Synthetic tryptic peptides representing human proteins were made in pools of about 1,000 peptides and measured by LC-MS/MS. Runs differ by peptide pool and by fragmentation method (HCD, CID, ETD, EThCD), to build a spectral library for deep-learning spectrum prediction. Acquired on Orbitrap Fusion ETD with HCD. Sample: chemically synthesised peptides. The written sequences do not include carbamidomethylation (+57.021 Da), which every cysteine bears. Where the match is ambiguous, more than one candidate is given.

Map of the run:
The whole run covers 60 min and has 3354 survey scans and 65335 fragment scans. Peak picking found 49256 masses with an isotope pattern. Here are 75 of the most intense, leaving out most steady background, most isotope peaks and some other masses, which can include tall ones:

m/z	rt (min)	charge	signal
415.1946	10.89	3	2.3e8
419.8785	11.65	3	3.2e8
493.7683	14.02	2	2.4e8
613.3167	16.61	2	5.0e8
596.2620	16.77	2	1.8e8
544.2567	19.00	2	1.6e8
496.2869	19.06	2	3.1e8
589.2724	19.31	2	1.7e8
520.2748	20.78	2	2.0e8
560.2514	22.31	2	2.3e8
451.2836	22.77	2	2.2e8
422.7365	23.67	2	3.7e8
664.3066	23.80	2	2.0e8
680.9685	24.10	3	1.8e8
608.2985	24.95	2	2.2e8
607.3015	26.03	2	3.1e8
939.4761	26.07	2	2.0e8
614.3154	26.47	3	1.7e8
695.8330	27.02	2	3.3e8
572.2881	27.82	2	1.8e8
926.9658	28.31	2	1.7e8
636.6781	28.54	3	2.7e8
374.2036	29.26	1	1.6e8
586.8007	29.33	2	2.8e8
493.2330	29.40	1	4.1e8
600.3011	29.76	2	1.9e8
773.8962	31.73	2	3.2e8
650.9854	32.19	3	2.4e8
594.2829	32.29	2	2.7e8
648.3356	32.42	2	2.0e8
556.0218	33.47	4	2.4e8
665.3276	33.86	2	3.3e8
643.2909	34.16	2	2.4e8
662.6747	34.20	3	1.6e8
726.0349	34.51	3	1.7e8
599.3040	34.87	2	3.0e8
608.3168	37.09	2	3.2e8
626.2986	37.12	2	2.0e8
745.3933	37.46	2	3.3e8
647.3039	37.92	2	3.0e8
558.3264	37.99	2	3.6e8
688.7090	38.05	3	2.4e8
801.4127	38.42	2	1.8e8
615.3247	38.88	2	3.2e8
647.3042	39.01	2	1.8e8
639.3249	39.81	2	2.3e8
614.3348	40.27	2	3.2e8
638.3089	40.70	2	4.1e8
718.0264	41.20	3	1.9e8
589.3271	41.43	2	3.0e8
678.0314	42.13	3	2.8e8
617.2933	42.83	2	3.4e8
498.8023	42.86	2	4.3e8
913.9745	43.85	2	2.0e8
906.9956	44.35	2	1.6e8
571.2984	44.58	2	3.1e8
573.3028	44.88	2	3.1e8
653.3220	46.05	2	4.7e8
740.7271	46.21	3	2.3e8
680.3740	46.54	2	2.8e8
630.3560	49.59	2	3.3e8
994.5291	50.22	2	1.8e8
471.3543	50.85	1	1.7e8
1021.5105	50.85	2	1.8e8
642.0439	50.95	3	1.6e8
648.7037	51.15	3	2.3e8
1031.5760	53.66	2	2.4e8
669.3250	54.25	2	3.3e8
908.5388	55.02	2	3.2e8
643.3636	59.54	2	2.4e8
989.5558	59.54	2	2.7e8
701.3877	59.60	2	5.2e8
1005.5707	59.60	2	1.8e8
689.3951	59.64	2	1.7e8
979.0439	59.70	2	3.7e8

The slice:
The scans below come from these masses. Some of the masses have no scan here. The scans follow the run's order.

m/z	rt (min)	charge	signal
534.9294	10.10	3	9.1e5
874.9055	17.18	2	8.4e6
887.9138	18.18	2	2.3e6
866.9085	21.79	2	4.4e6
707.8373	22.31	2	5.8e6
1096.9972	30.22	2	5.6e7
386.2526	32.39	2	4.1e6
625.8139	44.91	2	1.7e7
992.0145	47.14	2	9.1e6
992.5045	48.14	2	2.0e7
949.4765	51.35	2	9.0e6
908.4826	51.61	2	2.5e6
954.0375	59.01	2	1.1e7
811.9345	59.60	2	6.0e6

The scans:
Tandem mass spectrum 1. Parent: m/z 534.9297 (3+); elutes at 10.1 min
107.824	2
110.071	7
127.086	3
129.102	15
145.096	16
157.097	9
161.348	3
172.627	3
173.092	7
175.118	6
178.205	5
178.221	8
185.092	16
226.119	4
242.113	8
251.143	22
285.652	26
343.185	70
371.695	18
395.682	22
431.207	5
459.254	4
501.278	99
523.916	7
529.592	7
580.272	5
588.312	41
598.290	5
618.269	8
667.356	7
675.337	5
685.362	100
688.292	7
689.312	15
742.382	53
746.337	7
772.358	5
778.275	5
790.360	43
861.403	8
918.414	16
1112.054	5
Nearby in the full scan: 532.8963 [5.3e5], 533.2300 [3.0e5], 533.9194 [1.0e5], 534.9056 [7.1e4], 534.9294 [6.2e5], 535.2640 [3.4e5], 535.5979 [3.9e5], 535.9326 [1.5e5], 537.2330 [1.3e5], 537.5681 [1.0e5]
Possible sequences:
1. TAKASSEDAGPSPQTR 99%
Ions assigned: 175.118 -> y1 +R, 501.278 -> y4 +PQT, 251.143 -> y4^2, 588.312 -> y5 +S, 685.362 -> y6 +P, 343.185 -> y6^2, 742.382 -> y7 +G, 371.695 -> y7^2, 173.092 -> b2 +TA, 459.254 -> b5 +KAS, 675.337 -> b7 +SE, 790.360 -> b8 +D, 395.682 -> b8^2, 861.403 -> b9 +A, 431.207 -> b9^2, 918.414 -> b10 +G, 285.652 -> y5-H2O^2, 667.356 -> y6-H2O, 772.358 -> b8-H2O, 145.096 -> a2, 157.097 -> internal PS-CO, 185.092 -> internal PS, 226.119 -> internal PQ, 242.113 -> internal GPS

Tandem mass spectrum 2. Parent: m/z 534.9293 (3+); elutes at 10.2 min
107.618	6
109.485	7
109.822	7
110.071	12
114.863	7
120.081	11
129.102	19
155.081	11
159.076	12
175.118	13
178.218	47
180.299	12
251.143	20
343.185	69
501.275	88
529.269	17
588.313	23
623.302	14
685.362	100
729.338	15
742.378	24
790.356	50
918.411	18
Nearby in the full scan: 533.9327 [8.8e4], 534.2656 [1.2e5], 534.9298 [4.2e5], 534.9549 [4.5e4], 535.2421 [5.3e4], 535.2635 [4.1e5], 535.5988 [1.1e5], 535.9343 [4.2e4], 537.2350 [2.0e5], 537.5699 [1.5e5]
Same precursor as scan 1 and at about the same time. Recurring here: scan 1's b10, y1, y4, y4^2, y5, y6, y6^2 and y7.
Possible sequences:
1. TAKASSEDAGPSPQTR 90%
Ions assigned: 175.118 -> y1 +R, 501.275 -> y4 +PQT, 251.143 -> y4^2, 588.313 -> y5 +S, 685.362 -> y6 +P, 343.185 -> y6^2, 742.378 -> y7 +G, 790.356 -> b8, 918.411 -> b10 +AG, 155.081 -> b2-H2O, 159.076 -> internal AS

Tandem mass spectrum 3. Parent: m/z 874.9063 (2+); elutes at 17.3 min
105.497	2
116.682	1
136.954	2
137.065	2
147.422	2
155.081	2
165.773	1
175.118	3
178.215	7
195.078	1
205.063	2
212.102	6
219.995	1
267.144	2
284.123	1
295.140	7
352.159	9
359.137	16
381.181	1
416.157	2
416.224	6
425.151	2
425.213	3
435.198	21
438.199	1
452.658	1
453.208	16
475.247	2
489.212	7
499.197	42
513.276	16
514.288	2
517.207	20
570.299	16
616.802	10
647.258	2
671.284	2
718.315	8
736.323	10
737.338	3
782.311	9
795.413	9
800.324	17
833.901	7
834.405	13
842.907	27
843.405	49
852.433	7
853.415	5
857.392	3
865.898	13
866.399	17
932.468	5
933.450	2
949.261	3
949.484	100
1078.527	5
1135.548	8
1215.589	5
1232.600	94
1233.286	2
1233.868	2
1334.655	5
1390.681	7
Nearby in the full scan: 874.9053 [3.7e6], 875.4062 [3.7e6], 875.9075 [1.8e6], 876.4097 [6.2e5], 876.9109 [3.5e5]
Possible sequences:
1. PGGM(+15.99)GTPGEPGPQGPPGSR 99%
Ions assigned: 175.118 -> y1 +R, 416.224 -> y4 +PGS, 513.276 -> y5 +P, 570.299 -> y6 +G, 795.413 -> y8 +PQ, 852.433 -> y9 +G, 949.484 -> y10 +P, 475.247 -> y10^2, 1078.527 -> y11 +E, 1135.548 -> y12 +G, 1232.600 -> y13 +P, 616.802 -> y13^2, 1390.681 -> y15 +GT, 155.081 -> b2 +PG, 212.102 -> b3 +G, 359.137 -> b4 +M(+15.99), 416.157 -> b5 +G, 517.207 -> b6 +T, 671.284 -> b8 +PG, 800.324 -> b9 +E, 932.468 -> y10-NH3, 1215.589 -> y13-NH3, 295.140 -> b4-CH4SO, 352.159 -> b5-CH4SO, 453.208 -> b6-CH4SO, 499.197 -> b6-H2O, 736.323 -> b9-CH4SO, 782.311 -> b9-H2O, 489.212 -> a6, 842.907 -> precursor-CH4SO^2, 865.898 -> precursor-H2O^2, 866.399 -> precursor-NH3^2, 205.063 -> internal GM(+15.99), 284.123 -> internal PGE, 381.181 -> internal PGEP, 438.199 -> internal PGEPG, 514.288 -> y5 13C, 737.338 -> b9-CH4SO 13C, 843.405 -> precursor-CH4SO^2 13C

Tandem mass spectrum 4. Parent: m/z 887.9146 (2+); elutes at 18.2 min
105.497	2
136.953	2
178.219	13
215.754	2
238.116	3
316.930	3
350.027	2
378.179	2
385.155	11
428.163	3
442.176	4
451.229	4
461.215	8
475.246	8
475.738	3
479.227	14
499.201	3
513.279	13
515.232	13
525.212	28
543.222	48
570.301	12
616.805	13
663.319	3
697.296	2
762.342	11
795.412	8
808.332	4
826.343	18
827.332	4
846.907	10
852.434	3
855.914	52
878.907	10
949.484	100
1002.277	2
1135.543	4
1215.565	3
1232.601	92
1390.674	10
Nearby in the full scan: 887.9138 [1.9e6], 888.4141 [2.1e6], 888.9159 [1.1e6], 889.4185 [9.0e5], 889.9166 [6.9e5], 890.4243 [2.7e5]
Compared with scan 3, this peptide measures about 26.02 Da heavier. Shared peaks include scan 3's y8, y9, y10, y10^2, y12, y13, y13^2 and y15. Shifted by that mass: scan 3's b4 to 385.155, b5 to 442.176, b6 to 543.222, b8 to 697.296, b9 to 826.343.
Possible sequences:
1. (+42.01)-PGGMGTPGEPGPQGPPGSR 99%
Ions assigned: 513.279 -> y5, 570.301 -> y6 +G, 795.412 -> y8 +PQ, 852.434 -> y9 +G, 949.484 -> y10 +P, 475.246 -> y10^2, 1135.543 -> y12 +GE, 1232.601 -> y13 +P, 616.805 -> y13^2, 1390.674 -> y15 +GT, 385.155 -> b4, 442.176 -> b5 +G, 543.222 -> b6 +T, 697.296 -> b8 +PG, 826.343 -> b9 +E, 525.212 -> b6-H2O, 808.332 -> b9-H2O, 515.232 -> a6, 878.907 -> precursor-H2O^2

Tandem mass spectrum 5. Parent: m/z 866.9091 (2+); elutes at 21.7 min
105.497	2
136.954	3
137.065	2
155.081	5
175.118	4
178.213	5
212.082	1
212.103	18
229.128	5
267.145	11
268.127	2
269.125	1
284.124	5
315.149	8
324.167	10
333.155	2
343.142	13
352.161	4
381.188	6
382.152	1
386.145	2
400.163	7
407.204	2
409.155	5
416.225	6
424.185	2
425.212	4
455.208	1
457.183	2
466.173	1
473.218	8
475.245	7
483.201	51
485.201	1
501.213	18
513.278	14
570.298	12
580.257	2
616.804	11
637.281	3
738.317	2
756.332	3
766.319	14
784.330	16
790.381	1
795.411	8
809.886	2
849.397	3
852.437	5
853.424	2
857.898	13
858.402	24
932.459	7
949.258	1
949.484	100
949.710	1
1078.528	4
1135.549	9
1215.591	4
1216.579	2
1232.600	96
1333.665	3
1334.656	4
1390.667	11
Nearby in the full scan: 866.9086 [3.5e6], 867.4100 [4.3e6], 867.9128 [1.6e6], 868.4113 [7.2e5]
Relative to scan 3, this peptide measures about 15.99 Da lighter. The peaks in common include scan 3's y9, y10, y10^2, y11, y12, y13, y13^2 and y15. Moved by the same mass: scan 3's b4 to 343.142, b5 to 400.163, b6 to 501.213, b9 to 784.330.
Possible sequences:
1. PGGMGTPGEPGPQGPPGSR 99%
Ions assigned: 175.118 -> y1 +R, 416.225 -> y4 +PGS, 513.278 -> y5 +P, 570.298 -> y6 +G, 795.411 -> y8 +PQ, 852.437 -> y9 +G, 949.484 -> y10 +P, 475.245 -> y10^2, 1078.528 -> y11 +E, 1135.549 -> y12 +G, 1232.600 -> y13 +P, 616.804 -> y13^2, 1390.667 -> y15 +GT, 155.081 -> b2 +PG, 212.103 -> b3 +G, 343.142 -> b4 +M, 400.163 -> b5 +G, 501.213 -> b6 +T, 784.330 -> b9 +PGE, 932.459 -> y10-NH3, 382.152 -> b5-H2O, 483.201 -> b6-H2O, 580.257 -> b7-H2O, 637.281 -> b8-H2O, 766.319 -> b9-H2O, 315.149 -> a4, 473.218 -> a6, 756.332 -> a9, 857.898 -> precursor-H2O^2, 284.124 -> internal PGE, 858.402 -> precursor-H2O^2 13C

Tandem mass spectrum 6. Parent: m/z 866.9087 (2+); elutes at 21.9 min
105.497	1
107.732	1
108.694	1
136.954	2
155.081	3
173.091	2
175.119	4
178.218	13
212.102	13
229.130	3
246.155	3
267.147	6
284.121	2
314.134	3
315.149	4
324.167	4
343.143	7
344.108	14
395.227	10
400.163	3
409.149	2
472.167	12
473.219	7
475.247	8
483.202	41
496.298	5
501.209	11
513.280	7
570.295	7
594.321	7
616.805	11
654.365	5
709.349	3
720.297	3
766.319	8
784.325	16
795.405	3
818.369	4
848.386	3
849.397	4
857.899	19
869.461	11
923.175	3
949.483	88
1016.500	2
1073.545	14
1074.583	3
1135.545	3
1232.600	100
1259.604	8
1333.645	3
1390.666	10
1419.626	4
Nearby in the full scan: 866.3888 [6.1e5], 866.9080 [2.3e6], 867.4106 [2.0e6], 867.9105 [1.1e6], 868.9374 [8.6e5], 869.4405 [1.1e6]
Same precursor as scan 5 and at about the same time. The peaks in common include that scan's y6, y8, y10, y10^2, y12, y13, y13^2 and y15.
Possible sequences:
1. PGGMGTPGEPGPQGPPGSR 99%
Ions assigned: 175.119 -> y1 +R, 513.280 -> y5, 570.295 -> y6 +G, 795.405 -> y8 +PQ, 949.483 -> y10 +PG, 475.247 -> y10^2, 1135.545 -> y12 +GE, 1232.600 -> y13 +P, 616.805 -> y13^2, 1333.645 -> y14 +T, 1390.666 -> y15 +G, 818.369 -> y18^2 +GGM, 155.081 -> b2 +PG, 212.102 -> b3 +G, 343.143 -> b4 +M, 400.163 -> b5 +G, 501.209 -> b6 +T, 784.325 -> b9 +PGE, 483.202 -> b6-H2O, 766.319 -> b9-H2O, 315.149 -> a4, 473.219 -> a6, 857.899 -> precursor-H2O^2, 284.121 -> internal PGE

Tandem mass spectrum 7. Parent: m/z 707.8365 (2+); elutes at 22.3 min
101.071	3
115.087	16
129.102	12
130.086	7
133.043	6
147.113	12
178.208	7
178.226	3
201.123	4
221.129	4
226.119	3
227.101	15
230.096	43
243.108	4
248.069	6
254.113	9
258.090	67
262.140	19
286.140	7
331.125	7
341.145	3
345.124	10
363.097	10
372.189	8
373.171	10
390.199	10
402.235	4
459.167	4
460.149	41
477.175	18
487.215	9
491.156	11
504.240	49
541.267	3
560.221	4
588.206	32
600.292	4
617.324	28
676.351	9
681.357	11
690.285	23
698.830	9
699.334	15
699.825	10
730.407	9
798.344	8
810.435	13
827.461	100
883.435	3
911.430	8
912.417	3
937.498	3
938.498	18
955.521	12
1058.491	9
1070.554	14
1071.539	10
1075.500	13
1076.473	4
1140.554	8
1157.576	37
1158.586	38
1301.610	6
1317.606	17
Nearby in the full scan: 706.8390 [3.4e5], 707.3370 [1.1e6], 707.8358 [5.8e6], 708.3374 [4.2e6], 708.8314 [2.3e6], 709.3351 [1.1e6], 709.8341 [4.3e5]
Possible sequences:
1. PCSDQPLLNQDK 99%
Ions assigned: 147.113 -> y1 +K, 262.140 -> y2 +D, 390.199 -> y3 +Q, 504.240 -> y4 +N, 617.324 -> y5 +L, 730.407 -> y6 +L, 827.461 -> y7 +P, 955.521 -> y8 +Q, 1070.554 -> y9 +D, 1157.576 -> y10 +S, 1317.606 -> y11 +C, 258.090 -> b2 +PC, 345.124 -> b3 +S, 460.149 -> b4 +D, 588.206 -> b5 +Q, 798.344 -> b7 +PL, 911.430 -> b8 +L, 129.102 -> y1-H2O, 130.086 -> y1-NH3, 372.189 -> y3-H2O, 373.171 -> y3-NH3, 487.215 -> y4-NH3, 600.292 -> y5-NH3, 810.435 -> y7-NH3, 937.498 -> y8-H2O, 938.498 -> y8-NH3, 1140.554 -> y10-NH3, 230.096 -> a2, 560.221 -> a5, 883.435 -> a8, 698.830 -> precursor-H2O^2, 226.119 -> internal QP, 243.108 -> internal NQ, 248.069 -> internal CS, 331.125 -> internal SDQ, 341.145 -> internal DQP, 363.097 -> internal CSD, 491.156 -> internal CSDQ, 681.357 -> internal PLLNQD, 101.071 -> immonium Q, 133.043 -> immonium C(cam), 699.334 -> precursor-H2O^2 13C, 699.825 -> precursor-H2O^2 13C2, 1158.586 -> y10 13C

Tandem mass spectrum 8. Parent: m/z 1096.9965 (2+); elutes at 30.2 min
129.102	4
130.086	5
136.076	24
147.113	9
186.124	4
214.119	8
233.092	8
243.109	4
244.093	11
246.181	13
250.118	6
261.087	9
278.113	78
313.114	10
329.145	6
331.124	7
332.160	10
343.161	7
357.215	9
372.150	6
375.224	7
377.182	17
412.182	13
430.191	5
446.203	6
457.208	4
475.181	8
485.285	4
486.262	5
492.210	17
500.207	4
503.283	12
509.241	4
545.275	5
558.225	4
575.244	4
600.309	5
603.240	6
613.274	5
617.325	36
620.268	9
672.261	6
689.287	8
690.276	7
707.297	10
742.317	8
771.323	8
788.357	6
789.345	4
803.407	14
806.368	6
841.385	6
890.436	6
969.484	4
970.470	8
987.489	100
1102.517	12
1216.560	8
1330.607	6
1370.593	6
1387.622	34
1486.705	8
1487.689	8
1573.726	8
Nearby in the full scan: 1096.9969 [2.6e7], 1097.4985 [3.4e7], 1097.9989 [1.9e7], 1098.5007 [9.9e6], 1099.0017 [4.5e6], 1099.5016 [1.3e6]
Possible sequences:
1. YNVDQSVGNNDPSWNQEVK 99%
Ions assigned: 147.113 -> y1 +K, 246.181 -> y2 +V, 375.224 -> y3 +E, 503.283 -> y4 +Q, 617.325 -> y5 +N, 803.407 -> y6 +W, 890.436 -> y7 +S, 987.489 -> y8 +P, 1102.517 -> y9 +D, 1216.560 -> y10 +N, 1330.607 -> y11 +N, 1387.622 -> y12 +G, 1486.705 -> y13 +V, 1573.726 -> y14 +S, 278.113 -> b2 +YN, 377.182 -> b3 +V, 492.210 -> b4 +D, 620.268 -> b5 +Q, 707.297 -> b6 +S, 806.368 -> b7 +V, 129.102 -> y1-H2O, 130.086 -> y1-NH3, 357.215 -> y3-H2O, 969.484 -> y8-H2O, 970.470 -> y8-NH3, 1370.593 -> y12-NH3, 261.087 -> b2-NH3, 475.181 -> b4-NH3, 603.240 -> b5-NH3, 689.287 -> b6-H2O, 690.276 -> b6-NH3, 788.357 -> b7-H2O, 789.345 -> b7-NH3, 250.118 -> a2, 186.124 -> internal NV-CO, 214.119 -> internal NV, 243.109 -> internal NQ, 244.093 -> internal DQ, 313.114 -> internal DQS-H2O, 329.145 -> internal NVD, 331.124 -> internal DQS, 343.161 -> internal VDQ, 372.150 -> internal NQE, 430.191 -> internal VDQS, 457.208 -> internal NVDQ, 558.225 -> internal WNQE, 613.274 -> internal PSWNQ, 742.317 -> internal PSWNQE, 136.076 -> immonium Y, 1487.689 -> y13 13C

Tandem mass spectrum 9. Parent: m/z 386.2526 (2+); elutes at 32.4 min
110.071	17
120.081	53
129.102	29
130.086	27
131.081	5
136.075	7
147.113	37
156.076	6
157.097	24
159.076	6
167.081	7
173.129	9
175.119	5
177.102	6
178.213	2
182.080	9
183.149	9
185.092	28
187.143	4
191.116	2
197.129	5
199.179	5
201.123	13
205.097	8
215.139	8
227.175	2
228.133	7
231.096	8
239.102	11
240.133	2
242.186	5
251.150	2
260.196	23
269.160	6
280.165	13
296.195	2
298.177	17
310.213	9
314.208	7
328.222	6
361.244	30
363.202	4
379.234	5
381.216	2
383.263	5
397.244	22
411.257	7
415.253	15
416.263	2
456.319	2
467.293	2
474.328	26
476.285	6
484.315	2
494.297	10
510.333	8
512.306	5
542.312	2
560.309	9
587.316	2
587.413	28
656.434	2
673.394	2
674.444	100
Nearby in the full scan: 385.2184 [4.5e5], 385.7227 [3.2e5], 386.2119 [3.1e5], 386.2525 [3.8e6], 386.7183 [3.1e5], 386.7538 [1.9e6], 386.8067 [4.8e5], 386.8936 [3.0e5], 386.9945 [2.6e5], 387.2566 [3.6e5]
Possible sequences:
1. PSIITLK 99%
Ions assigned: 147.113 -> y1 +K, 260.196 -> y2 +L, 361.244 -> y3 +T, 474.328 -> y4 +I, 587.413 -> y5 +I, 674.444 -> y6 +S, 185.092 -> b2 +PS, 298.177 -> b3 +I, 411.257 -> b4 +I, 512.306 -> b5 +T, 129.102 -> y1-H2O, 130.086 -> y1-NH3, 242.186 -> y2-H2O, 456.319 -> y4-H2O, 656.434 -> y6-H2O, 167.081 -> b2-H2O, 280.165 -> b3-H2O, 494.297 -> b5-H2O, 157.097 -> a2, 383.263 -> a4, 484.315 -> a5, 173.129 -> internal SI-CO, 187.143 -> internal IT-CO, 197.129 -> internal IT-H2O, 199.179 -> internal II-CO, 201.123 -> internal SI, 215.139 -> internal IT, 227.175 -> internal II, 296.195 -> internal SII-H2O, 310.213 -> internal IIT-H2O, 314.208 -> internal SII, 328.222 -> internal IIT, 415.253 -> internal SIIT, 416.263 -> internal SIIT 13C

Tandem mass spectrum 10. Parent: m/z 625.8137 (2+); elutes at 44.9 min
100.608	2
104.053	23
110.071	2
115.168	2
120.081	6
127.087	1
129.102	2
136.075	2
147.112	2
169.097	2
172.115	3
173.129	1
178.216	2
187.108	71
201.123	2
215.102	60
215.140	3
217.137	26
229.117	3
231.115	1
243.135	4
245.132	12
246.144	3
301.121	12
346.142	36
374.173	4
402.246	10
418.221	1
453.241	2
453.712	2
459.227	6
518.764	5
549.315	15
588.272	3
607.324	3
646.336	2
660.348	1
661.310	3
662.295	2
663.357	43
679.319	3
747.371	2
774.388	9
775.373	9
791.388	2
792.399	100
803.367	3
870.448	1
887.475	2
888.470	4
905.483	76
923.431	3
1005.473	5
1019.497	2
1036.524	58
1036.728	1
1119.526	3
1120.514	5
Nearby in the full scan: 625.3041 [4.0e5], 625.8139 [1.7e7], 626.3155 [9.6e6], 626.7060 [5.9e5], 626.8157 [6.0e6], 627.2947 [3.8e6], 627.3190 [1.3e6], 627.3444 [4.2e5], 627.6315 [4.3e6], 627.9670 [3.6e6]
Possible sequences:
1. DVMLENFRNL 99%
Ions assigned: 246.144 -> y2 +NL, 402.246 -> y3 +R, 549.315 -> y4 +F, 663.357 -> y5 +N, 792.399 -> y6 +E, 905.483 -> y7 +L, 453.241 -> y7^2, 1036.524 -> y8 +M, 518.764 -> y8^2, 215.102 -> b2 +DV, 346.142 -> b3 +M, 459.227 -> b4 +L, 588.272 -> b5 +E, 1005.473 -> b8 +NFR, 1119.526 -> b9 +N, 229.117 -> y2-NH3, 646.336 -> y5-NH3, 774.388 -> y6-H2O, 775.373 -> y6-NH3, 887.475 -> y7-H2O, 1019.497 -> y8-NH3, 187.108 -> a2, 215.140 -> internal LE-CO, 217.137 -> internal ML-CO, 231.115 -> internal VM, 243.135 -> internal LE, 245.132 -> internal ML, 374.173 -> internal MLE, 418.221 -> internal NFR, 104.053 -> immonium M, 120.081 -> immonium F

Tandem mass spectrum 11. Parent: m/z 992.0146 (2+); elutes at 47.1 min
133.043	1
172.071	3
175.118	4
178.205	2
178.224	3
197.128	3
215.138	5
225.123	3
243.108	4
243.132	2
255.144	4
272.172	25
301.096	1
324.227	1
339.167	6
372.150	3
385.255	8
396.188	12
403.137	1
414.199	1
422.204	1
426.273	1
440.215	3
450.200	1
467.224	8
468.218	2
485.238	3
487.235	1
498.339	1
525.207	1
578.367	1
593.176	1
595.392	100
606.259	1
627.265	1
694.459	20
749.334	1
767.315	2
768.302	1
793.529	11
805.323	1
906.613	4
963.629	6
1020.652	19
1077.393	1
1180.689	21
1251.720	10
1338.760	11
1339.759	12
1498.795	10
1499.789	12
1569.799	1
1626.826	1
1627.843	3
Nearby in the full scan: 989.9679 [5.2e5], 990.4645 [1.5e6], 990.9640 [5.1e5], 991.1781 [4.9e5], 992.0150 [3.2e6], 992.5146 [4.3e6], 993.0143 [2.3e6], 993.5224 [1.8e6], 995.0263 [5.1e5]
Possible sequences:
1. EINGACSACGGLVVPLLPR 99%
Ions assigned: 175.118 -> y1 +R, 272.172 -> y2 +P, 385.255 -> y3 +L, 498.339 -> y4 +L, 595.392 -> y5 +P, 694.459 -> y6 +V, 793.529 -> y7 +V, 906.613 -> y8 +L, 963.629 -> y9 +G, 1020.652 -> y10 +G, 1180.689 -> y11 +C, 1251.720 -> y12 +A, 1338.760 -> y13 +S, 1498.795 -> y14 +C, 1569.799 -> y15 +A, 1626.826 -> y16 +G, 243.132 -> b2 +EI, 414.199 -> b4 +NG, 485.238 -> b5 +A, 1077.393 -> b11, 255.144 -> y2-NH3, 578.367 -> y5-NH3, 225.123 -> b2-H2O, 339.167 -> b3-H2O, 396.188 -> b4-H2O, 467.224 -> b5-H2O, 627.265 -> b6-H2O, 215.138 -> a2, 172.071 -> internal NG, 197.128 -> internal VP, 243.108 -> internal NGA, 324.227 -> internal PLL, 403.137 -> internal NGAC, 133.043 -> immonium C(cam), 1339.759 -> y13 13C, 1499.789 -> y14 13C

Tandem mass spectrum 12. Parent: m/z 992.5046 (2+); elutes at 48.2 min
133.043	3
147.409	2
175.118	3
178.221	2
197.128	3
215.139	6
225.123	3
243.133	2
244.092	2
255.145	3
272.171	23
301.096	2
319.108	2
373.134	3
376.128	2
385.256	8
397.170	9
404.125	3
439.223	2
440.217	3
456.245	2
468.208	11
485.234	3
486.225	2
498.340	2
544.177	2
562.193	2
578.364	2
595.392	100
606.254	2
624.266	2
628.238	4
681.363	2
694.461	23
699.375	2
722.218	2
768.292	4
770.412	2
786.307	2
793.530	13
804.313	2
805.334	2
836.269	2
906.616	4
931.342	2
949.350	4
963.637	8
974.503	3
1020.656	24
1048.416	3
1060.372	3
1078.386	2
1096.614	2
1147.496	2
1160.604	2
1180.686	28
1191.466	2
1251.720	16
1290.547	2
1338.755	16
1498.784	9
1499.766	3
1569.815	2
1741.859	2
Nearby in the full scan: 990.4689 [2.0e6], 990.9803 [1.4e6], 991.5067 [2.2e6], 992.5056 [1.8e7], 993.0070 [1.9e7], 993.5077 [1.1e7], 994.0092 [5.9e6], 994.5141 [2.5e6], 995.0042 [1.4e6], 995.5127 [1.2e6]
Against scan 11, this peptide measures about 0.98 Da heavier. Shared peaks include scan 11's y8, y9, y10, y11, y12, y13, y14 and y15. Shifted by that mass: that scan's b5 to 486.225, b11 to 1078.386.
Possible sequences:
1. EIN(+0.98)GACSACGGLVVPLLPR 98%
Ions assigned: 175.118 -> y1 +R, 272.171 -> y2 +P, 385.256 -> y3 +L, 498.340 -> y4 +L, 595.392 -> y5 +P, 694.461 -> y6 +V, 793.530 -> y7 +V, 906.616 -> y8 +L, 963.637 -> y9 +G, 1020.656 -> y10 +G, 1180.686 -> y11 +C, 1251.720 -> y12 +A, 1338.755 -> y13 +S, 1498.784 -> y14 +C, 1569.815 -> y15 +A, 1741.859 -> y17 +N(+0.98)G, 243.133 -> b2 +EI, 486.225 -> b5 +N(+0.98)GA, 804.313 -> b8 +CSA, 1078.386 -> b11 +CGG, 1191.466 -> b12 +L, 1290.547 -> b13 +V, 255.145 -> y2-NH3, 578.364 -> y5-NH3, 225.123 -> b2-H2O, 397.170 -> b4-H2O, 468.208 -> b5-H2O, 628.238 -> b6-H2O, 786.307 -> b8-H2O, 1060.372 -> b11-H2O, 215.139 -> a2, 197.128 -> internal VP, 244.092 -> internal N(+0.98)GA, 301.096 -> internal ACS-H2O, 319.108 -> internal ACS, 376.128 -> internal GACS, 404.125 -> internal N(+0.98)GAC, 133.043 -> immonium C(cam), 1499.766 -> y14 13C

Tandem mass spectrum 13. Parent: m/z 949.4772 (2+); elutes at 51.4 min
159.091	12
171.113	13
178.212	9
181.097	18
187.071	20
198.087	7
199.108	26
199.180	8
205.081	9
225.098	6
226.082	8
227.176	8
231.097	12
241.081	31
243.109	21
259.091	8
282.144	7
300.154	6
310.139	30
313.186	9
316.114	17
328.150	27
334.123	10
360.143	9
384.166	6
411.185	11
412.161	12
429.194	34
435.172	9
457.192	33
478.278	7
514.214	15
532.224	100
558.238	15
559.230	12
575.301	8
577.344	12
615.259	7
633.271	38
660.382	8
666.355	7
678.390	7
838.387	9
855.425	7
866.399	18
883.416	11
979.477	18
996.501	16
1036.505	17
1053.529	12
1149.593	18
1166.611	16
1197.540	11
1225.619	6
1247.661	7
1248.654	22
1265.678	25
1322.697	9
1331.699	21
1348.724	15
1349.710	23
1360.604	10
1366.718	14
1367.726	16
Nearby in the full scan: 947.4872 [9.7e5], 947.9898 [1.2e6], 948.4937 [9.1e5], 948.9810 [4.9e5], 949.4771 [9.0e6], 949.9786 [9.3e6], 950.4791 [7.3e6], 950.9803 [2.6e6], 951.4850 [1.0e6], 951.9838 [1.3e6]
Possible sequences:
1. QNWFLGHLGLVTPTEEG 99%
Ions assigned: 205.081 -> y2 +EG, 334.123 -> y3 +E, 435.172 -> y4 +T, 532.224 -> y5 +P, 633.271 -> y6 +T, 1322.697 -> y13, 243.109 -> b2 +QN, 429.194 -> b3 +W, 883.416 -> b7, 996.501 -> b8 +L, 1053.529 -> b9 +G, 1166.611 -> b10 +L, 1265.678 -> b11 +V, 1366.718 -> b12 +T, 187.071 -> y2-H2O, 316.114 -> y3-H2O, 514.214 -> y5-H2O, 615.259 -> y6-H2O, 225.098 -> b2-H2O, 226.082 -> b2-NH3, 412.161 -> b3-NH3, 558.238 -> b4-H2O, 559.230 -> b4-NH3, 866.399 -> b7-NH3, 979.477 -> b8-NH3, 1036.505 -> b9-NH3, 1149.593 -> b10-NH3, 575.301 -> b10-NH3^2, 1247.661 -> b11-H2O, 1248.654 -> b11-NH3, 1348.724 -> b12-H2O, 1349.710 -> b12-NH3, 855.425 -> a7, 171.113 -> internal LG, 181.097 -> internal TP-H2O, 199.108 -> internal TP, 231.097 -> internal TE, 241.081 -> internal EE-H2O, 259.091 -> internal EE, 282.144 -> internal TPT-H2O, 300.154 -> internal TPT, 310.139 -> internal PTE-H2O, 328.150 -> internal PTE, 360.143 -> internal TEE, 457.192 -> internal PTEE, 159.091 -> immonium W, 1367.726 -> b12 13C

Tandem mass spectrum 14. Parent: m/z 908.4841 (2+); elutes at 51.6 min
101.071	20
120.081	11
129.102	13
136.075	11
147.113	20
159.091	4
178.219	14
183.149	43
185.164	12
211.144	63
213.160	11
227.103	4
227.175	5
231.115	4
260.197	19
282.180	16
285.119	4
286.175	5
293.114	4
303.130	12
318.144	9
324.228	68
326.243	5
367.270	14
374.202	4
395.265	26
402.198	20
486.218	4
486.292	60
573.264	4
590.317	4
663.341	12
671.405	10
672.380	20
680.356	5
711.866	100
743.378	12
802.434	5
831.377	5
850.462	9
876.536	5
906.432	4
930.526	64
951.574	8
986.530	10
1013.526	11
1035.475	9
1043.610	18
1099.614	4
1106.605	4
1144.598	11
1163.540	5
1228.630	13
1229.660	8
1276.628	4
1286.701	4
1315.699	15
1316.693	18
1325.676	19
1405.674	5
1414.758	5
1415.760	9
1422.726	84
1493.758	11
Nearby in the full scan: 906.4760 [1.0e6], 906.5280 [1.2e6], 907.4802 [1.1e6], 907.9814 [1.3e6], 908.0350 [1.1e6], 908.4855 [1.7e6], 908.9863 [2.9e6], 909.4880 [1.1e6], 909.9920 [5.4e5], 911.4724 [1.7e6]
Possible sequences:
1. SSQVVSELSNIWPELK 90%
Ions assigned: 147.113 -> y1 +K, 260.197 -> y2 +L, 486.292 -> y4 +PE, 986.530 -> y8, 1099.614 -> y9 +L, 1315.699 -> y11 +SE, 1414.758 -> y12 +V, 303.130 -> b3 +SSQ, 402.198 -> b4 +V, 129.102 -> y1-H2O, 285.119 -> b3-H2O, 374.202 -> a4, 286.175 -> internal VVS, 101.071 -> immonium Q, 159.091 -> immonium W, 1316.693 -> y11 13C

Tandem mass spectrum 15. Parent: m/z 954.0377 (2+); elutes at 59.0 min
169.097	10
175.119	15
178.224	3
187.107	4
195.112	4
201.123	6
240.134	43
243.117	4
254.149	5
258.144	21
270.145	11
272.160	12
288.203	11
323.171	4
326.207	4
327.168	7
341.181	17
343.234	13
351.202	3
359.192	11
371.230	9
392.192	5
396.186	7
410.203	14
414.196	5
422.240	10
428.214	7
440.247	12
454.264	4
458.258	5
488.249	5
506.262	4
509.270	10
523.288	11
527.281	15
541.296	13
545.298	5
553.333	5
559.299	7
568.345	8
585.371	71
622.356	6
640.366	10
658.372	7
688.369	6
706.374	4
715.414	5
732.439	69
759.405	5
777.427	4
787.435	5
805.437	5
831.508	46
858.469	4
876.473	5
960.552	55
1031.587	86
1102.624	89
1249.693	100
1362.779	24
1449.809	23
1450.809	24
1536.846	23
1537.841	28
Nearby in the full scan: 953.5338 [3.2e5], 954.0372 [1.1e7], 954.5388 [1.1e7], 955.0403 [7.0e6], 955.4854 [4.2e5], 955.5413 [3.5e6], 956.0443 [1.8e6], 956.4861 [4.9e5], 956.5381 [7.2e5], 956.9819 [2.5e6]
Possible sequences:
1. VSALSSLFAAEVFPTVIR 99%
Ions assigned: 175.119 -> y1 +R, 288.203 -> y2 +I, 585.371 -> y5 +PTV, 732.439 -> y6 +F, 831.508 -> y7 +V, 960.552 -> y8 +E, 1031.587 -> y9 +A, 1102.624 -> y10 +A, 1249.693 -> y11 +F, 1362.779 -> y12 +L, 1449.809 -> y13 +S, 1536.846 -> y14 +S, 187.107 -> b2 +VS, 258.144 -> b3 +A, 371.230 -> b4 +L, 458.258 -> b5 +S, 658.372 -> b7 +SL, 805.437 -> b8 +F, 568.345 -> y5-NH3, 715.414 -> y6-NH3, 169.097 -> b2-H2O, 240.134 -> b3-H2O, 440.247 -> b5-H2O, 527.281 -> b6-H2O, 640.366 -> b7-H2O, 787.435 -> b8-H2O, 858.469 -> b9-H2O, 343.234 -> a4, 201.123 -> internal LS, 254.149 -> internal SAL-H2O, 272.160 -> internal SAL, 359.192 -> internal SALS, 1450.809 -> y13 13C, 1537.841 -> y14 13C

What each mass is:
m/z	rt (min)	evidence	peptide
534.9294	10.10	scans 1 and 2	TAKASSEDAGPSPQTR
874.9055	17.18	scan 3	PGGM(+15.99)GTPGEPGPQGPPGSR
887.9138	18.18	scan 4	(+42.01)-PGGMGTPGEPGPQGPPGSR
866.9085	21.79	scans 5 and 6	PGGMGTPGEPGPQGPPGSR
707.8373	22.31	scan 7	PCSDQPLLNQDK
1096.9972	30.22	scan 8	YNVDQSVGNNDPSWNQEVK
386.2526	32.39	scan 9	PSIITLK
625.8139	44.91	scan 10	DVMLENFRNL
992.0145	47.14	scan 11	EINGACSACGGLVVPLLPR
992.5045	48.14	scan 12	EIN(+0.98)GACSACGGLVVPLLPR
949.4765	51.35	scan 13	QNWFLGHLGLVTPTEEG
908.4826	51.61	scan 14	SSQVVSELSNIWPELK
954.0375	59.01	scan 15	VSALSSLFAAEVFPTVIR
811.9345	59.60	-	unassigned